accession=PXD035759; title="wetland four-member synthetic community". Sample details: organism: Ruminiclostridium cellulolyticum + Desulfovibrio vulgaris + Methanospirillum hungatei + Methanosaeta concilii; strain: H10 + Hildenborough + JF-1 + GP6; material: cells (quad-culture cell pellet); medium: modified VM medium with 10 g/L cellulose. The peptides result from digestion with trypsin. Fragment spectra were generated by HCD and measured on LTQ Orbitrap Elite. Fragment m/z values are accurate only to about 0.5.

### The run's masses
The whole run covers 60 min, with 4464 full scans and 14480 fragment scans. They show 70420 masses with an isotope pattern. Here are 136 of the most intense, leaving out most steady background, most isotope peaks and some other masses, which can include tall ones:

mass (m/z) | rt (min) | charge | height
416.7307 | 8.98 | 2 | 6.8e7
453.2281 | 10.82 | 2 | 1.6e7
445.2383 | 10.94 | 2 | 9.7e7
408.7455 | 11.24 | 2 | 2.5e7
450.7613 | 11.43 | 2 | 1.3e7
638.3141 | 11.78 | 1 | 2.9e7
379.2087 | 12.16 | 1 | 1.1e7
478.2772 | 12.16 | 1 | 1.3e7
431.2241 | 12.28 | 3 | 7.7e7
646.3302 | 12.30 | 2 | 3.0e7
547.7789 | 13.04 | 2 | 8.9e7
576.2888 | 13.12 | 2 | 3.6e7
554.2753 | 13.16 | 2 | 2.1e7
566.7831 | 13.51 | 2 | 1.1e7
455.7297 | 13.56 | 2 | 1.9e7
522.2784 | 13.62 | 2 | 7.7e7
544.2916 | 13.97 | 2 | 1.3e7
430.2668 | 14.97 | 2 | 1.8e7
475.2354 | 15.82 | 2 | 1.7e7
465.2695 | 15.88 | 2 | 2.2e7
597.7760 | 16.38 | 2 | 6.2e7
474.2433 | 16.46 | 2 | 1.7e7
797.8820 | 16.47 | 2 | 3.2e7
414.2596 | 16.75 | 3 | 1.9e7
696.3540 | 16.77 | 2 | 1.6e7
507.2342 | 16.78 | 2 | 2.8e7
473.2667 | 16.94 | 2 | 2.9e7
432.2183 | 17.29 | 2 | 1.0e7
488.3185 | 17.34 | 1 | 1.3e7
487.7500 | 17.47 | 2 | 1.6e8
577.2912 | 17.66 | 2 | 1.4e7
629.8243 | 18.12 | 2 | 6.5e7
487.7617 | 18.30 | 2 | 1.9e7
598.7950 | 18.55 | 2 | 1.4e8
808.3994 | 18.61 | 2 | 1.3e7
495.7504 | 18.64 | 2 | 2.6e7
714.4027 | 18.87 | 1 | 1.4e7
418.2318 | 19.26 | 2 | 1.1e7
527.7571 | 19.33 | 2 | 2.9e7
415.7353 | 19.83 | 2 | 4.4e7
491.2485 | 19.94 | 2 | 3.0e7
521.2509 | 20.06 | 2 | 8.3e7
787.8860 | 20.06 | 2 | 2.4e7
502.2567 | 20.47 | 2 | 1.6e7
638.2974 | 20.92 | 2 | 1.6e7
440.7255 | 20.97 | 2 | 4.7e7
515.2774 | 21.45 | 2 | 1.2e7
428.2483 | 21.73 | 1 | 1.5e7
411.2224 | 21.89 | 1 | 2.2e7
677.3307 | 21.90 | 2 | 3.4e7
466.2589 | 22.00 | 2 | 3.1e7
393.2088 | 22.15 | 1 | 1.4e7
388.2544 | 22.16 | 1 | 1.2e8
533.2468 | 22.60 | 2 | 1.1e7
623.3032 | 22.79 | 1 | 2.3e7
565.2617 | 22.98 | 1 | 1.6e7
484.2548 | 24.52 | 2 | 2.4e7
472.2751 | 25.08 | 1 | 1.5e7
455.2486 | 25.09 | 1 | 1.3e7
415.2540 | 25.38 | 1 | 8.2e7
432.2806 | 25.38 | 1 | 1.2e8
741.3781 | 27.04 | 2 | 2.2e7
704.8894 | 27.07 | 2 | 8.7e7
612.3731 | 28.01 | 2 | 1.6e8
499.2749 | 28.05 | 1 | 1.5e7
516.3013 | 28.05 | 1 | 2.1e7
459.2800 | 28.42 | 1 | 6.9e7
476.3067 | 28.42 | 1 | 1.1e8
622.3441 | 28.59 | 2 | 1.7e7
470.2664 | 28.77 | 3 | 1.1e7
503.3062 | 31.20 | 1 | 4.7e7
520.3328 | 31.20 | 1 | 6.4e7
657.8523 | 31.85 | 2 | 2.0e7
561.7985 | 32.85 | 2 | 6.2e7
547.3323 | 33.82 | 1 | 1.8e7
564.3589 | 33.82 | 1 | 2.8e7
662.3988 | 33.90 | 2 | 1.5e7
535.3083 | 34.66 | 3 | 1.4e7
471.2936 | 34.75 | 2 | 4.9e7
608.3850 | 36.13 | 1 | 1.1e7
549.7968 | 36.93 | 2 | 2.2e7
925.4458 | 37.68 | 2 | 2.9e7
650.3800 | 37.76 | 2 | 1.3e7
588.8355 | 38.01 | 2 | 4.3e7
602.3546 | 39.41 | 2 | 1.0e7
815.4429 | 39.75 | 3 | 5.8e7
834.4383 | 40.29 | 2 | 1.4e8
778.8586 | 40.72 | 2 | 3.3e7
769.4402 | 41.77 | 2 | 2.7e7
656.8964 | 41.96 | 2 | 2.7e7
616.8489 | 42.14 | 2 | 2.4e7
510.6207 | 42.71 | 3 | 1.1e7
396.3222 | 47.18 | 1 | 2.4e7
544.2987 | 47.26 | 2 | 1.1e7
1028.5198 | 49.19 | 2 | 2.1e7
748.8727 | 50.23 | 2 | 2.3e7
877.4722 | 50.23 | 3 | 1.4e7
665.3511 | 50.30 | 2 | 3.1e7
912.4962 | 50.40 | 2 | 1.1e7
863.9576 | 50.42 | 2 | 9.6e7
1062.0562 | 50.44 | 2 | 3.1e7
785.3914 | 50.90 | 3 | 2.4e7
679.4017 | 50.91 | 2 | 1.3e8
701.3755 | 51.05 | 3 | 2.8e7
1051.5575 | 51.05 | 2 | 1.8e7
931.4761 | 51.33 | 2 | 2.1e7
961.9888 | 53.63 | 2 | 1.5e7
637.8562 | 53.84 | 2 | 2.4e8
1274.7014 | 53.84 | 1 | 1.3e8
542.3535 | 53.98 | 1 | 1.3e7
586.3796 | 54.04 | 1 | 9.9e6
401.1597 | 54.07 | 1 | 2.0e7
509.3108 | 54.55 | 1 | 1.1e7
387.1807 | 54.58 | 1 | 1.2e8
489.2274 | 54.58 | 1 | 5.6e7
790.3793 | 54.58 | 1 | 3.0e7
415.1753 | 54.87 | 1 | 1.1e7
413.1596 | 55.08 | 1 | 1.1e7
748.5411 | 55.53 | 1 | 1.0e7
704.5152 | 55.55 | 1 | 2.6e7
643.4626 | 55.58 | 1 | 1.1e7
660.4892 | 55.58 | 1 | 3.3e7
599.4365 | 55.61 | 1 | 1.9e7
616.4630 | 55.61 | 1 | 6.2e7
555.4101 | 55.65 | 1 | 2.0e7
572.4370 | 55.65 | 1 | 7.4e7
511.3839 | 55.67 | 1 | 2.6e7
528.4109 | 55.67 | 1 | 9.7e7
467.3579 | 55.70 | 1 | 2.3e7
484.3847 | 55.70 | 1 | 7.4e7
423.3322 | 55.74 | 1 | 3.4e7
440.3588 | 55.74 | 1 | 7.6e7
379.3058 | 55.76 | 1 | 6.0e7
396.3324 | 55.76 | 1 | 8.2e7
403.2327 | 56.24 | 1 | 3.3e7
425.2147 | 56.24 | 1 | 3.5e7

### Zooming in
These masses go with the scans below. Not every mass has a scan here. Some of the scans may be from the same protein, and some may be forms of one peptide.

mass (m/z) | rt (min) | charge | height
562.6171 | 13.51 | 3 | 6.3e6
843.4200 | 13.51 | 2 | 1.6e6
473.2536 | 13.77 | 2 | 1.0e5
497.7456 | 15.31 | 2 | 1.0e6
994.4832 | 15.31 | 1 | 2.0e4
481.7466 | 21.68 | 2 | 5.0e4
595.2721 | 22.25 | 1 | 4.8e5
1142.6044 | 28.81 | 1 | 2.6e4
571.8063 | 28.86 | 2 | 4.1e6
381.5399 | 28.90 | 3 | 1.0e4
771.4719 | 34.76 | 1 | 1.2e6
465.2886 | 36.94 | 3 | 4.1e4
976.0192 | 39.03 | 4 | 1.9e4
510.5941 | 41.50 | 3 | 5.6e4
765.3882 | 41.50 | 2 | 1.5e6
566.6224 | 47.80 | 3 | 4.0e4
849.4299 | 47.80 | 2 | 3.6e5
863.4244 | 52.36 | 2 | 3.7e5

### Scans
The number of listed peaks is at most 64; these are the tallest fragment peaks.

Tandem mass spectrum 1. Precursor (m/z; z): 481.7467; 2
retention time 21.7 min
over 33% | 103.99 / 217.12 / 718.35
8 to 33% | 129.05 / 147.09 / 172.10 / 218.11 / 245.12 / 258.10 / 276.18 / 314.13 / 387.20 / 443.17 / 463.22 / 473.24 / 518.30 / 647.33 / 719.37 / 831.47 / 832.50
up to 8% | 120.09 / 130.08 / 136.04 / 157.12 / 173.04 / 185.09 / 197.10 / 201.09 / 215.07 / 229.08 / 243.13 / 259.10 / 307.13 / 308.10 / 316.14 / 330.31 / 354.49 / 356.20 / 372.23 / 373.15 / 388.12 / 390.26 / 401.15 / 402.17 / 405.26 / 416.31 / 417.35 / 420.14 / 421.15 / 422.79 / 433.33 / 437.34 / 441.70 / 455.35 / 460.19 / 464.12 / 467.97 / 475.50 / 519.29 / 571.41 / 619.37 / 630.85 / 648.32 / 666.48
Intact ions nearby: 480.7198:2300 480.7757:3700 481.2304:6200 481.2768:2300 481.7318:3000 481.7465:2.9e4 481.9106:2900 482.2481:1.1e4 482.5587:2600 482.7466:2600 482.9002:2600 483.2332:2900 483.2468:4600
Ranking:
  MLAELEEK	99%
Source protein: Coiled-coil protein (MCON_1911, F4BW60, Methanothrix soehngenii)
Interpreted peaks:
129.05  y1-18
147.09  y1
217.12  a2
245.12  b2
258.10  y2-18
276.18  y2
316.14  b3
387.20  y3-18
405.26  y3
518.30  y4
519.29  y4 isotope
647.33  y5
648.32  y5 isotope
718.35  y6
719.37  y6 isotope
831.47  y7
832.50  y7 isotope

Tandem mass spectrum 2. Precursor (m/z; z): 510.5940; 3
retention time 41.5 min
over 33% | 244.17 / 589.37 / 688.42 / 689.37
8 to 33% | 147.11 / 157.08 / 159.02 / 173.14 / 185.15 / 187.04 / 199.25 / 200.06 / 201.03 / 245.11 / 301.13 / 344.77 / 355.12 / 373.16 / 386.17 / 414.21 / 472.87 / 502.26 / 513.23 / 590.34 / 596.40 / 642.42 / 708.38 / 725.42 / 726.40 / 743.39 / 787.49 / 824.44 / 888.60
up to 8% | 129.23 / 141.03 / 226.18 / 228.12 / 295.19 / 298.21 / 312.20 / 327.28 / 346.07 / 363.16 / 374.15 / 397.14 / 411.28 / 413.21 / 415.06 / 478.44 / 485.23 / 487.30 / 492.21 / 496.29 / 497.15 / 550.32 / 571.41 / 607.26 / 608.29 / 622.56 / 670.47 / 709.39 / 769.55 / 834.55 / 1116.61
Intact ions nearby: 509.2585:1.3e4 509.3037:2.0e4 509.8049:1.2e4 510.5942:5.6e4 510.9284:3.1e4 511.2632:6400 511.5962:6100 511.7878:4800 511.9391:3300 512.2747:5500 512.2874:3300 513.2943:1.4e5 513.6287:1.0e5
Ranking:
  ADNIVETVVSEEPK	99%
Source protein: Transcription termination factor Rho (rho, B8I1N0)
Interpreted peaks:
147.11  y1
159.02  a2
187.04  b2
226.18  y2-18
244.17  y2
295.19  y5(2+)
301.13  b3
344.77  y6(2+)
355.12  y3-18
363.16  b7-18(2+)
373.16  y3
386.17  a4
397.14  b4-17
414.21  b4
415.06  b4 isotope
496.29  b5-17
502.26  y4
513.23  b5
589.37  y5
590.34  y5 isotope
642.42  b6
688.42  y6
689.37  y6 isotope
743.39  b7
787.49  y7
824.44  b8-18
888.60  y8
1116.61  y10

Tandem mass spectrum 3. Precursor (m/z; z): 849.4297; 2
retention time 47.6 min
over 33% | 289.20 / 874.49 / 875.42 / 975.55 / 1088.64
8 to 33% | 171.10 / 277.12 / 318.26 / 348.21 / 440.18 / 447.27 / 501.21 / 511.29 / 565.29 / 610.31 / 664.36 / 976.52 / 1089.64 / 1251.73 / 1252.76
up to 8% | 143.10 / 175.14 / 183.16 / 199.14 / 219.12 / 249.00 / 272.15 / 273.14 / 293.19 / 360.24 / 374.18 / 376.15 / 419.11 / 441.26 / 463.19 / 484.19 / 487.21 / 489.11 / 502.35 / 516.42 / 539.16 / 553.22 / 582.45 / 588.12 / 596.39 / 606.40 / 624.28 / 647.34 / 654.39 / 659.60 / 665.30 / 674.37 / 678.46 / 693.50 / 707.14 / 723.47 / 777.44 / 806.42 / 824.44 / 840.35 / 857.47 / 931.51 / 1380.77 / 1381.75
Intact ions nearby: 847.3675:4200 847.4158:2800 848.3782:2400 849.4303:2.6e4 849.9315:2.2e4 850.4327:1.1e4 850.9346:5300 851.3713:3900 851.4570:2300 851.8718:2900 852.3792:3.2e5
Ranking:
  VAFEYLTPIYPDNR	99%
Source protein: Transcription termination factor Rho (rho, B8I1N0)
Interpreted peaks:
143.10  a2
171.10  b2
175.14  y1
272.15  y2-17
289.20  y2
318.26  b3
447.27  b4
484.19  y4-17
501.21  y4
502.35  y4 isotope
582.45  a5
610.31  b5
647.34  y5-17
664.36  y5
665.30  y5 isotope
723.47  b6
777.44  y6
806.42  b7-18
824.44  b7
857.47  y7-17
874.49  y7
875.42  y7 isotope
975.55  y8
976.52  y8 isotope
1088.64  y9
1089.64  y9 isotope
1251.73  y10
1252.76  y10 isotope
1380.77  y11

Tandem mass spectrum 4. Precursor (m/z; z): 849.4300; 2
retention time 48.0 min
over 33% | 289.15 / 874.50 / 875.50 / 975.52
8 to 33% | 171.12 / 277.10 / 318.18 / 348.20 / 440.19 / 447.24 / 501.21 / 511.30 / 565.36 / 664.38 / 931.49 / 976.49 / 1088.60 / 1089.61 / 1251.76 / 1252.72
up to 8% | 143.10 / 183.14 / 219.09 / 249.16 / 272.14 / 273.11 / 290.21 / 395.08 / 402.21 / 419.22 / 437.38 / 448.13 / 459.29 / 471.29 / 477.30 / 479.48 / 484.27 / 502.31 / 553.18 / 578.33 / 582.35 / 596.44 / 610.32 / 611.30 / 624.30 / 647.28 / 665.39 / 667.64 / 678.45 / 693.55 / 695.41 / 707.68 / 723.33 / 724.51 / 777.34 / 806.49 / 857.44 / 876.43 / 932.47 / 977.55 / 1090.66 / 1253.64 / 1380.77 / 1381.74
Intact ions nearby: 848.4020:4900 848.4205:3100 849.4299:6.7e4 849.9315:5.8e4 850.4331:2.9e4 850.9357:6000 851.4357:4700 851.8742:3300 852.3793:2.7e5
Same precursor as scan 3 and at about the same time. The peaks in common include that scan's y4, y5, y6, y7, y8, y9, y10 and y11.
Ranking:
  VAFEYLTPIYPDNR	99%
Source protein: Transcription termination factor Rho (rho, B8I1N0)
Interpreted peaks:
143.10  a2
171.12  b2
272.14  y2-17
289.15  y2
318.18  b3
419.22  a4
447.24  b4
448.13  b4 isotope
484.27  y4-17
501.21  y4
502.31  y4 isotope
582.35  a5
610.32  b5
647.28  y5-17
664.38  y5
665.39  y5 isotope
695.41  a6
723.33  b6
777.34  y6
806.49  b7-18
857.44  y7-17
874.50  y7
875.50  y7 isotope
975.52  y8
976.49  y8 isotope
1088.60  y9
1089.61  y9 isotope
1251.76  y10
1252.72  y10 isotope
1380.77  y11

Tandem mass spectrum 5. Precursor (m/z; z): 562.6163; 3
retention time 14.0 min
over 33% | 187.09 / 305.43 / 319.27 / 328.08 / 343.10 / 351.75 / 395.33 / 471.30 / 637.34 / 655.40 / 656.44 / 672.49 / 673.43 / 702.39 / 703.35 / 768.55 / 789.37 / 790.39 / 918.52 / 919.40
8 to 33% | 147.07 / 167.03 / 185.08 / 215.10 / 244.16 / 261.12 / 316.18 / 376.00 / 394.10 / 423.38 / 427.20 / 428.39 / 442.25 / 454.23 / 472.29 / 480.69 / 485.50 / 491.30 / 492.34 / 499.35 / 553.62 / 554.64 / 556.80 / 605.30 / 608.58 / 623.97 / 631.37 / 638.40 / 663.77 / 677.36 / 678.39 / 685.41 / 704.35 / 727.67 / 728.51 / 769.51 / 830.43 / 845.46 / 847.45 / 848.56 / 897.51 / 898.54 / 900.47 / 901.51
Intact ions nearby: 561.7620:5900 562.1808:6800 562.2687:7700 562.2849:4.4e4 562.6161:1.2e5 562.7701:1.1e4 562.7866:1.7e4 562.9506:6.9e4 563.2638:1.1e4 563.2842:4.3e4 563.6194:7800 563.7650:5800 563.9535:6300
Ranking:
  KDVQPSIESPNTENK	99%
Source protein: Transcription termination factor Rho (rho, B8I1N0)
Interpreted peaks:
147.07  y1
244.16  b2
261.12  y2
343.10  b3
351.75  y6(2+)
395.33  y7(2+)
454.23  b4-17
471.30  b4
472.29  b4 isotope
491.30  y4
556.80  parent-18(3+)
605.30  y5
608.58  y11(2+)
637.34  b6-18
638.40  b6-18 isotope
655.40  b6
672.49  y12(2+)
702.39  y6
703.35  y6 isotope
768.55  b7
769.51  b7 isotope
789.37  y7
790.39  y7 isotope
897.51  b8
898.54  b8 isotope
900.47  y8-18
918.52  y8
919.40  y8 isotope

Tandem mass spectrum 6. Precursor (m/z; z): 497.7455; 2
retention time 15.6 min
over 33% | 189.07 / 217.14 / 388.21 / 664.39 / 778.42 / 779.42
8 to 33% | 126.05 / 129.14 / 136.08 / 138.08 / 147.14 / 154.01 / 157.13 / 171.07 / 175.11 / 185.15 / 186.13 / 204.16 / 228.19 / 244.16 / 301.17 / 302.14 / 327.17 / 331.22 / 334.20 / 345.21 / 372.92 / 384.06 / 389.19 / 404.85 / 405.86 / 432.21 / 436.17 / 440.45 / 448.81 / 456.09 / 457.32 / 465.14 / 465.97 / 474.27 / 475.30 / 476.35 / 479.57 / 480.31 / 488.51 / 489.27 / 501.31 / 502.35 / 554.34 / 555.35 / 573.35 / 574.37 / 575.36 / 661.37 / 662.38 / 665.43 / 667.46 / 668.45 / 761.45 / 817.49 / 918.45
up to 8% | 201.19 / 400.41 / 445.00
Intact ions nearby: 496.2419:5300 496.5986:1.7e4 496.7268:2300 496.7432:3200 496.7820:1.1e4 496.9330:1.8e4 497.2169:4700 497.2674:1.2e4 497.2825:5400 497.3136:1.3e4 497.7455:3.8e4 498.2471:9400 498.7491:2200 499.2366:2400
Ranking:
  SENYLSGPK	99%
Source protein: Transcription termination factor Rho (rho, B8I1N0)
Interpreted peaks:
129.14  y1-18
136.08  imm(Y)
147.14  y1
189.07  a2
217.14  b2
244.16  y2
301.17  y3
331.22  b3
388.21  y4
389.19  y4 isotope
501.31  y5
502.35  y5 isotope
664.39  y6
665.43  y6 isotope
778.42  y7
779.42  y7 isotope

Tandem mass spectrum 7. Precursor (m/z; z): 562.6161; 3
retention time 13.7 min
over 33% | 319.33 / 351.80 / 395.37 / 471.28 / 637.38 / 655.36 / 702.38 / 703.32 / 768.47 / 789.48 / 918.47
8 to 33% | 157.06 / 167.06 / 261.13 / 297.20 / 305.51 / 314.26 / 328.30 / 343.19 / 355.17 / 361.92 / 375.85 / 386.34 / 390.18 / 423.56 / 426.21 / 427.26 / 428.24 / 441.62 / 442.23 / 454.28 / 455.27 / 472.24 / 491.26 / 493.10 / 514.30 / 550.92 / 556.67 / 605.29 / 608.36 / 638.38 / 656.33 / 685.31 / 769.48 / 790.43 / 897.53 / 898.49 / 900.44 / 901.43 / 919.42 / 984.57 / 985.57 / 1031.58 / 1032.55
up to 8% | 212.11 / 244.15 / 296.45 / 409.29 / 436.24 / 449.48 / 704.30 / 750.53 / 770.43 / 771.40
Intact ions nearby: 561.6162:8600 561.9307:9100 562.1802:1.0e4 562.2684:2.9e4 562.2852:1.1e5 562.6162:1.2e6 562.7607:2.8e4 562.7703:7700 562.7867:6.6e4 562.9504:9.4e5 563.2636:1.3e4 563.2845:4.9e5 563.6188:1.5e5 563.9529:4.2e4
Same precursor as scan 5 and at about the same time. Recurring here: scan 5's y4, y5, y6, y6(2+), y7, y7(2+), y8 and y11(2+).
Ranking:
  KDVQPSIESPNTENK	99%
Source protein: Transcription termination factor Rho (rho, B8I1N0)
Interpreted peaks:
261.13  y2
328.30  b6(2+)
343.19  b3
351.80  y6(2+)
375.85  b7-18(2+)
386.34  y7-18(2+)
390.18  y3
395.37  y7(2+)
449.48  b8(2+)
454.28  b4-17
455.27  b4-17 isotope
471.28  b4
472.24  b4 isotope
491.26  y4
493.10  b9(2+)
550.92  y10-18(2+)
556.67  parent-18(3+)
605.29  y5
608.36  y11(2+)
637.38  b6-18
655.36  b6
656.33  b6 isotope
685.31  y6-17
702.38  y6
703.32  y6 isotope
750.53  b7-18
768.47  b7
769.48  b7 isotope
789.48  y7
790.43  y7 isotope
897.53  b8
898.49  b8 isotope
900.44  y8-18
901.43  y8-18 isotope
918.47  y8
919.42  y8 isotope
984.57  b9
985.57  b9 isotope
1031.58  y9
1032.55  y9 isotope

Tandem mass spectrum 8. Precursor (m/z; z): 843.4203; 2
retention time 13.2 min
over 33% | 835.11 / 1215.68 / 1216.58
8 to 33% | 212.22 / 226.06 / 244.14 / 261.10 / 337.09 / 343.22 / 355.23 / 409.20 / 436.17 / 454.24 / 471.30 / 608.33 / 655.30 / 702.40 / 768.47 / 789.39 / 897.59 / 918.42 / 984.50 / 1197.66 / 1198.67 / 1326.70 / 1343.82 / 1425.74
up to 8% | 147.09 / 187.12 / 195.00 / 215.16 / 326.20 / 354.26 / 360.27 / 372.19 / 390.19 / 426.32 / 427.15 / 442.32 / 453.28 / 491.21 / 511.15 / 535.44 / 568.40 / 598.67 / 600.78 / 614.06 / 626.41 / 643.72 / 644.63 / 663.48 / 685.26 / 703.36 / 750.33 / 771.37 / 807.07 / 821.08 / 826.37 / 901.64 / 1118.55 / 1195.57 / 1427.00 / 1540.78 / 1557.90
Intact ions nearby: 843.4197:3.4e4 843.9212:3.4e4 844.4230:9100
Same neutral mass as scan 7, in a different charge state and at about the same time. Recurring here: scan 7's b9, y2, y3, y4, y6, y7, y8 and y11(2+).
Ranking:
  KDVQPSIESPNTENK	99%
Source protein: Transcription termination factor Rho (rho, B8I1N0)
Interpreted peaks:
147.09  y1
226.06  b2-18
244.14  b2
261.10  y2
326.20  b3-17
343.22  b3
372.19  y3-18
390.19  y3
453.28  b4-18
454.24  b4-17
471.30  b4
491.21  y4
568.40  b5
608.33  y11(2+)
655.30  b6
663.48  y12-18(2+)
685.26  y6-17
702.40  y6
703.36  y6 isotope
750.33  b7-18
768.47  b7
771.37  y7-18
789.39  y7
897.59  b8
918.42  y8
984.50  b9
1118.55  y10
1195.57  b11
1197.66  y11-18
1198.67  y11-17
1215.68  y11
1216.58  y11 isotope
1326.70  y12-17
1343.82  y12
1425.74  b13
1540.78  y14-17
1557.90  y14

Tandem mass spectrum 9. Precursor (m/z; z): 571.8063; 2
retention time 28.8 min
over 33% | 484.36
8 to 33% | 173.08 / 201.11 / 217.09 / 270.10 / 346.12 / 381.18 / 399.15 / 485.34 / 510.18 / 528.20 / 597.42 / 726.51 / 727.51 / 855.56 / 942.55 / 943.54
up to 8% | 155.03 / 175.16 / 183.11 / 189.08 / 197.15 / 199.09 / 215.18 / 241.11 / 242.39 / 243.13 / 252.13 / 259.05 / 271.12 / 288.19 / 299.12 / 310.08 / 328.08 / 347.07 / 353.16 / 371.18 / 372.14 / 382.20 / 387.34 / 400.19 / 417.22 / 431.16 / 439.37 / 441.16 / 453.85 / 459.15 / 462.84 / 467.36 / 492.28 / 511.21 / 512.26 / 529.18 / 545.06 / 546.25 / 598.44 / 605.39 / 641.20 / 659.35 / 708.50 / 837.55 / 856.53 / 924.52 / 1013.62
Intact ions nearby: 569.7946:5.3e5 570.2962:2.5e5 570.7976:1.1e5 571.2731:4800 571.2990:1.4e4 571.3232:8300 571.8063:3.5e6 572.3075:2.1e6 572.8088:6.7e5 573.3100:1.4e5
Ranking:
  EASEEIPVLR	99%
Source protein: Transcription termination factor Rho (rho, B8I1N0)
Interpreted peaks:
173.08  a2
175.16  y1
183.11  b2-18
201.11  b2
270.10  b3-18
387.34  y3
399.15  b4-18
400.19  b4-18 isotope
417.22  b4
462.84  y8-18(2+)
467.36  y4-17
484.36  y4
485.34  y4 isotope
528.20  b5-18
529.18  b5-18 isotope
546.25  b5
597.42  y5
598.44  y5 isotope
659.35  b6
726.51  y6
727.51  y6 isotope
855.56  y7
856.53  y7 isotope
942.55  y8
943.54  y8 isotope

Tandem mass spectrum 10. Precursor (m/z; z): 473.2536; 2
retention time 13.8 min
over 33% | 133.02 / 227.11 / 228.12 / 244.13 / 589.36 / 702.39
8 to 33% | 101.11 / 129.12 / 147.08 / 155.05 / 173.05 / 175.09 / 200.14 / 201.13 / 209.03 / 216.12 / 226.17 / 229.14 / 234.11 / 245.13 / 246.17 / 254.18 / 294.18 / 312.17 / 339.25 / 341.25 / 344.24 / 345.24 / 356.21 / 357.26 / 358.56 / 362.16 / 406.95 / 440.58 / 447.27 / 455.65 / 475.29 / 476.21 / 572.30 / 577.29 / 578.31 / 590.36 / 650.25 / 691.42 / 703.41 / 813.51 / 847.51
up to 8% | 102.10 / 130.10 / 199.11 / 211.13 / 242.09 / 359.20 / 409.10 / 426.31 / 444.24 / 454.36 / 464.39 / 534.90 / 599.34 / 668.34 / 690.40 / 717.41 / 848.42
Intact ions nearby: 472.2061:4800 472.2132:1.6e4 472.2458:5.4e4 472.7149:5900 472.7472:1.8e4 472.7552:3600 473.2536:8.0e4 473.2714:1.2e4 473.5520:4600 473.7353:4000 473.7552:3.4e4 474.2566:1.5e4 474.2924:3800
Ranking:
  DQINLQSK	99%
Source protein: Transcription termination factor Rho (rho, B8I1N0)
Interpreted peaks:
129.12  y1-18
147.08  y1
216.12  a2 or y2-18
226.17  b2-18
227.11  b2-17
234.11  y2
244.13  b2
339.25  b3-18
357.26  b3
362.16  y3
464.39  parent-18(2+)
475.29  y4
476.21  y4 isotope
572.30  y5-17
589.36  y5
590.36  y5 isotope
702.39  y6
703.41  y6 isotope

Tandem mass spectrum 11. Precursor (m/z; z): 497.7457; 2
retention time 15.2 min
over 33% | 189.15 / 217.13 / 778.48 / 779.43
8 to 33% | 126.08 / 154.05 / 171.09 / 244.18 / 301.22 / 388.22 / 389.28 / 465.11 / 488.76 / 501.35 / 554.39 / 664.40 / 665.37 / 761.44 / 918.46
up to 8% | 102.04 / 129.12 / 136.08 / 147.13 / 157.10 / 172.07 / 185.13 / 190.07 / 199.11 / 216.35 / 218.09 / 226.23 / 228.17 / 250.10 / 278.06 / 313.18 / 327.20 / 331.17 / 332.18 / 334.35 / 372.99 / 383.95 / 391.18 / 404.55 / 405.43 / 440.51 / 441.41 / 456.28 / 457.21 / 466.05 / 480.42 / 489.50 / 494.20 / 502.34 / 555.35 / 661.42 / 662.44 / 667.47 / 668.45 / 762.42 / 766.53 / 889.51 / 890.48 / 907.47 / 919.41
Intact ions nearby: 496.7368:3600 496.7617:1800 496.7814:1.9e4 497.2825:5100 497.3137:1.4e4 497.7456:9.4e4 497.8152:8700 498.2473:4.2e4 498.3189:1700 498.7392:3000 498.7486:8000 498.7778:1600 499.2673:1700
The same precursor as scan 6 and at about the same time. Recurring here: scan 6's b3, y1, y2, y3, y4, y5, y6 and y7.
Ranking:
  SENYLSGPK	99%
Source protein: Transcription termination factor Rho (rho, B8I1N0)
Interpreted peaks:
129.12  y1-18
136.08  imm(Y)
147.13  y1
189.15  a2
199.11  b2-18
217.13  b2
226.23  y2-18
244.18  y2
301.22  y3
313.18  b3-18
331.17  b3
388.22  y4
389.28  y4 isotope
488.76  parent-18(2+)
494.20  b4
501.35  y5
502.34  y5 isotope
664.40  y6
665.37  y6 isotope
761.44  y7-17
762.42  y7-17 isotope
778.48  y7
779.43  y7 isotope
889.51  y8-18
890.48  y8-17
907.47  y8

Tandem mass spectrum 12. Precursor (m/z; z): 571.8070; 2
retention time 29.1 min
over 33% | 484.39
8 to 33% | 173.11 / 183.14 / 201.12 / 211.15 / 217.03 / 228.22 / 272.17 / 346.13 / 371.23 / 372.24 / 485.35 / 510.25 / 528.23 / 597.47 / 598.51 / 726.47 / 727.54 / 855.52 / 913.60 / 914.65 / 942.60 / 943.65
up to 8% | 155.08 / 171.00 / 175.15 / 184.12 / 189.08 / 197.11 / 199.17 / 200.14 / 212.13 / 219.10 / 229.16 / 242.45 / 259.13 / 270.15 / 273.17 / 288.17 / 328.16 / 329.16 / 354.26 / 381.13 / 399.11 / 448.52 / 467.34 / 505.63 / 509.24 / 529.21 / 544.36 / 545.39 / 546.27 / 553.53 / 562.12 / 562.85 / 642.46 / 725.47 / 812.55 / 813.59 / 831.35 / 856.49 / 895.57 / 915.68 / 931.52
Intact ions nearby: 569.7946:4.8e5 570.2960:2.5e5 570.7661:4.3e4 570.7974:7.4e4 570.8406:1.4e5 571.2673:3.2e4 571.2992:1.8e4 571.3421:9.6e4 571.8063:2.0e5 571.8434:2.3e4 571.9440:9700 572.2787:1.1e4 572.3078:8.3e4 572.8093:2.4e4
Same precursor as scan 9 and at about the same time. The peaks in common include scan 9's b2, b5, y1, y4, y5, y6, y7 and y8.
Ranking:
  EASEEIPVLR	99%
Source protein: Transcription termination factor Rho (rho, B8I1N0)
Interpreted peaks:
173.11  a2
175.15  y1
183.14  b2-18
201.12  b2
399.11  b4-18
467.34  y4-17
484.39  y4
485.35  y4 isotope
528.23  b5-18
529.21  b5-18 isotope
546.27  b5
562.85  parent-18(2+)
597.47  y5
598.51  y5 isotope
726.47  y6
727.54  y6 isotope
855.52  y7
856.49  y7 isotope
942.60  y8
943.65  y8 isotope

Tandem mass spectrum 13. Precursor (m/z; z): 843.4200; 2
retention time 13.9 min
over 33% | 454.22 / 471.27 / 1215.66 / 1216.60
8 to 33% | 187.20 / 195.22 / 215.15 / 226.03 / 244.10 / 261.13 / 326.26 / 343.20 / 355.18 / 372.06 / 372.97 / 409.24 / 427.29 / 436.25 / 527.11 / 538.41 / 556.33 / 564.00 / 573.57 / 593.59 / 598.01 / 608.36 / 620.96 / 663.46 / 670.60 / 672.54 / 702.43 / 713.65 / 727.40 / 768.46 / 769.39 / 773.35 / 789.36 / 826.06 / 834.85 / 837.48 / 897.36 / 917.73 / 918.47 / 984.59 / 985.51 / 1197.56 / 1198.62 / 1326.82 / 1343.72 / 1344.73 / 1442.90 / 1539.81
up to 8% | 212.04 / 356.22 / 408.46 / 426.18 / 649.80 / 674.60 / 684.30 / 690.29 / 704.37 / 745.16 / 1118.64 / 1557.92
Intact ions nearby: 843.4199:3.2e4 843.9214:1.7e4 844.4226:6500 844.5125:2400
Same precursor as scan 8. Recurring here: scan 8's y6, y7, y8, y10, y11, y11(2+), y12 and y14.
Ranking:
  KDVQPSIESPNTENK	99%
Source protein: Transcription termination factor Rho (rho, B8I1N0)
Interpreted peaks:
244.10  b2
261.13  y2
326.26  b3-17
343.20  b3
454.22  b4-17
471.27  b4
608.36  y11(2+)
663.46  y12-18(2+)
672.54  y12(2+)
684.30  y6-18
702.43  y6
704.37  b13-18(2+)
768.46  b7
769.39  b7 isotope
789.36  y7
834.85  parent-18(2+)
897.36  b8
918.47  y8
984.59  b9
985.51  b9 isotope
1118.64  y10
1197.56  y11-18
1198.62  y11-17
1215.66  y11
1216.60  y11 isotope
1343.72  y12
1344.73  y12 isotope
1539.81  b14
1557.92  y14

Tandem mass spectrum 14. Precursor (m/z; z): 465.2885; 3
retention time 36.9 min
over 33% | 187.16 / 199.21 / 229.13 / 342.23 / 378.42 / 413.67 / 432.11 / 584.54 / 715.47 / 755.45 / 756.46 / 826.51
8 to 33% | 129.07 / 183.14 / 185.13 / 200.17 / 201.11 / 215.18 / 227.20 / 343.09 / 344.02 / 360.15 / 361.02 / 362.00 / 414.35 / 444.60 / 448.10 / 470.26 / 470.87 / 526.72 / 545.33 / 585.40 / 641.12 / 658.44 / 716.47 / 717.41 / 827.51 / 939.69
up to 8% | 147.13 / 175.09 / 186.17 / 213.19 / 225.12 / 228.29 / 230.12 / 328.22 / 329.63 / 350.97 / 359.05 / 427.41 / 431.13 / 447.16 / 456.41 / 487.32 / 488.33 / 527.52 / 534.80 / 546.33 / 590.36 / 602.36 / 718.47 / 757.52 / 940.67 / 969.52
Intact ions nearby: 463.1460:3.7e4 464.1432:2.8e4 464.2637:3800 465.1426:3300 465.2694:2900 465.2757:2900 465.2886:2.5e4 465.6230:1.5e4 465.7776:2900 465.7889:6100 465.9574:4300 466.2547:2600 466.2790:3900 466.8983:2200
Ranking:
  LIDLIAPIGKGQR	99%
Source protein: Transcription termination factor Rho (rho, B8I1N0)
Interpreted peaks:
175.09  y1
199.21  a2
227.20  b2
329.63  y6(2+)
342.23  b3
360.15  y3
378.42  y7(2+)
413.67  y8(2+)
470.26  y9(2+) or y4-18
488.33  y4
526.72  y10(2+)
545.33  y5
584.54  y11(2+)
641.12  y12(2+)
658.44  y6
755.45  y7
756.46  y7 isotope
826.51  y8
827.51  y8 isotope
939.69  y9
940.67  y9 isotope

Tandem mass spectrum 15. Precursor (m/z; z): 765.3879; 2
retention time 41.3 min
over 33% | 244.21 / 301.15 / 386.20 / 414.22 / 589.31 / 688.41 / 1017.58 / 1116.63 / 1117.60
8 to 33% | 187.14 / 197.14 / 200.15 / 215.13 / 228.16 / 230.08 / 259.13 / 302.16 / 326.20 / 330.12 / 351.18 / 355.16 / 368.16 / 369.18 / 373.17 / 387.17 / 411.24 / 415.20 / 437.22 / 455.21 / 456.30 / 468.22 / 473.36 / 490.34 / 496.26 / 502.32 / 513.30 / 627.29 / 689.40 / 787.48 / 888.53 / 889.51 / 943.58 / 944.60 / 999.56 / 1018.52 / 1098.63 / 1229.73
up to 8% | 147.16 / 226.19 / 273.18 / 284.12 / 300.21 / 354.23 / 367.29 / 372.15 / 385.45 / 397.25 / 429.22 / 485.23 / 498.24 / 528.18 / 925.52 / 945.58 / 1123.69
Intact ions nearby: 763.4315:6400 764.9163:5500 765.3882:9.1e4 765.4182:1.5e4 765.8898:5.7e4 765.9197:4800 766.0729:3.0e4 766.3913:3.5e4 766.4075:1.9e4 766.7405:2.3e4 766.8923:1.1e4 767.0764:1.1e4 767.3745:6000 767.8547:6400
The same neutral mass as scan 2, in a different charge state and at about the same time. Shared peaks include that scan's y2, y3, y4, y5, y6, y7, y8 and y10.
Ranking:
  ADNIVETVVSEEPK	99%
Source protein: Transcription termination factor Rho (rho, B8I1N0)
Interpreted peaks:
147.16  y1
187.14  b2
226.19  y2-18
244.21  y2
273.18  a3
284.12  b3-17
301.15  b3
355.16  y3-18
373.17  y3
385.45  y7-18(2+)
386.20  a4
397.25  b4-17
414.22  b4
415.20  b4 isotope
496.26  b5-17
502.32  y4
513.30  b5
589.31  y5
688.41  y6
689.40  y6 isotope
787.48  y7
888.53  y8
889.51  y8 isotope
999.56  y9-18
1017.58  y9
1018.52  y9 isotope
1098.63  y10-18
1116.63  y10
1117.60  y10 isotope
1229.73  y11

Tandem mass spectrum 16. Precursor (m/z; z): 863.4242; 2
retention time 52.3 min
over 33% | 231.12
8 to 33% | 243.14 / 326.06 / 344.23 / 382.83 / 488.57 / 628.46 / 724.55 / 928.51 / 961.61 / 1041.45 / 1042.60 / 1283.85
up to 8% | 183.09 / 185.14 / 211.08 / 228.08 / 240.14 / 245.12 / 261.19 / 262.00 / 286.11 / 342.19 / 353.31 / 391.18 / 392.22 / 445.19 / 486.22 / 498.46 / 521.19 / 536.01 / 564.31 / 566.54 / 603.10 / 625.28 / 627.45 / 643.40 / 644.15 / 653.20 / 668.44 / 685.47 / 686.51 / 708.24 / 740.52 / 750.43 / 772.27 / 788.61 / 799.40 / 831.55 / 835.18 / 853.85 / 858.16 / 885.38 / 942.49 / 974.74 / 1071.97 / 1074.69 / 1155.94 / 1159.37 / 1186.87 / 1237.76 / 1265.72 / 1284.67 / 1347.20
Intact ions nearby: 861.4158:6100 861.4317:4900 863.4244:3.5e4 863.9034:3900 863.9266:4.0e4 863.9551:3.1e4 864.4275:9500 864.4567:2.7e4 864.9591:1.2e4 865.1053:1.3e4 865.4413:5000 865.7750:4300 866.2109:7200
Ranking:
  IESDDPVEGVLEVLPD	99%
Source protein: Transcription termination factor Rho (rho, B8I1N0)
Interpreted peaks:
231.12  y2
243.14  b2
344.23  y3
445.19  b4
685.47  y6
885.38  b8
942.49  b9
1041.45  b10
1042.60  b10 isotope
1265.72  b12-18

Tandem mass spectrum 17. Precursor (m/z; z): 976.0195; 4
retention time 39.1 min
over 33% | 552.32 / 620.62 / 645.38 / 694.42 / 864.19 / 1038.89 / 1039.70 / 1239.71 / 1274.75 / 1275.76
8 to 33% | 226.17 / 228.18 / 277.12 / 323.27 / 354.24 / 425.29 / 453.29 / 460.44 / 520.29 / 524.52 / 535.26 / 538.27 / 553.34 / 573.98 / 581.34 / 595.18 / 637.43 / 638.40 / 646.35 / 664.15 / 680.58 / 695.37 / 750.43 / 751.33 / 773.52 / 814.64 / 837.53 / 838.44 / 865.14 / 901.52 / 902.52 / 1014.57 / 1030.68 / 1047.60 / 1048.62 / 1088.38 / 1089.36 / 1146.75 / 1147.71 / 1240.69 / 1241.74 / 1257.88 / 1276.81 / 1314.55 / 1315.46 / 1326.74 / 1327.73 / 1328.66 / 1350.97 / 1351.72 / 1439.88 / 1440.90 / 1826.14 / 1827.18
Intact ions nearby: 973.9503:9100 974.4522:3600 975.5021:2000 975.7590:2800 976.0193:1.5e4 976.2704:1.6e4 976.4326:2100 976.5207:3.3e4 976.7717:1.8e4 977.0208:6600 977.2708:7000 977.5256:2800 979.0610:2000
Ranking:
  IPLNQQPQQVQPQQVVPPQSQVISPQIQQPQGSEK	90%
Source protein: Transcription termination factor Rho (rho, B8I1N0)
Interpreted peaks:
323.27  y6(2+)
460.44  b8(2+)
524.52  b9(2+)
573.98  b10(2+)
620.62  y11(2+)
645.38  y6
646.35  y6 isotope
664.15  y12(2+)
694.42  b6
695.37  b6 isotope
750.43  b13(2+)
773.52  y7 or b7-18
814.64  b14(2+)
864.19  b15(2+)
901.52  y8
1014.57  y9
1038.89  y19(2+)
1047.60  b9
1048.62  b9 isotope
1088.38  y20(2+)
1146.75  b10
1147.71  b10 isotope
1239.71  y11
1240.69  y11 isotope
1274.75  b11
1275.76  b11 isotope
1314.55  y24(2+)
1326.74  y12
1327.73  y12 isotope
1439.88  y13
1440.90  y13 isotope
1826.14  b16
1827.18  b16 isotope

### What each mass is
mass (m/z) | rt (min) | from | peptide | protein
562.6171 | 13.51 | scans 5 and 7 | KDVQPSIESPNTENK | rho
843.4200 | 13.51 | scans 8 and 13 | KDVQPSIESPNTENK | rho
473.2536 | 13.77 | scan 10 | DQINLQSK | rho
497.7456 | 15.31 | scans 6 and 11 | SENYLSGPK | rho
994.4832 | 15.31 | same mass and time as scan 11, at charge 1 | SENYLSGPK | rho
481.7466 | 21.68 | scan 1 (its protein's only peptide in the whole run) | MLAELEEK | Coiled-coil protein (F4BW60) (rests on one peptide)
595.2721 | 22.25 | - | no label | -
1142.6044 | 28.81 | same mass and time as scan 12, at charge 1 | EASEEIPVLR | rho
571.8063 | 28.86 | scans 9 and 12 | EASEEIPVLR | rho
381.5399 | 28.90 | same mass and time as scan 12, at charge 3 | EASEEIPVLR | rho
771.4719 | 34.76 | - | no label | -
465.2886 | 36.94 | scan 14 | LIDLIAPIGKGQR | rho
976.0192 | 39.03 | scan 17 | IPLNQQPQQVQPQQVVPPQSQVISPQIQQPQGSEK | rho
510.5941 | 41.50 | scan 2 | ADNIVETVVSEEPK | rho
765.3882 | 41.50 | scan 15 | ADNIVETVVSEEPK | rho
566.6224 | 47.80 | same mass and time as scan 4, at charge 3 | VAFEYLTPIYPDNR | rho
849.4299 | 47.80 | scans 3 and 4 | VAFEYLTPIYPDNR | rho
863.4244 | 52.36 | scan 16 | IESDDPVEGVLEVLPD | rho

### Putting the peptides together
- Scans 2, 3, 4, 5, 6, 7, 8, 9, 10, 11, 12, 13, 14, 15, 16 and 17: 9 peptides of Transcription termination factor Rho (rho, B8I1N0). These scans cover residues 2-9, 47-60, 80-89, 166-180, 277-327, 334-342, 396-409 and 423-435 of its 690 residues.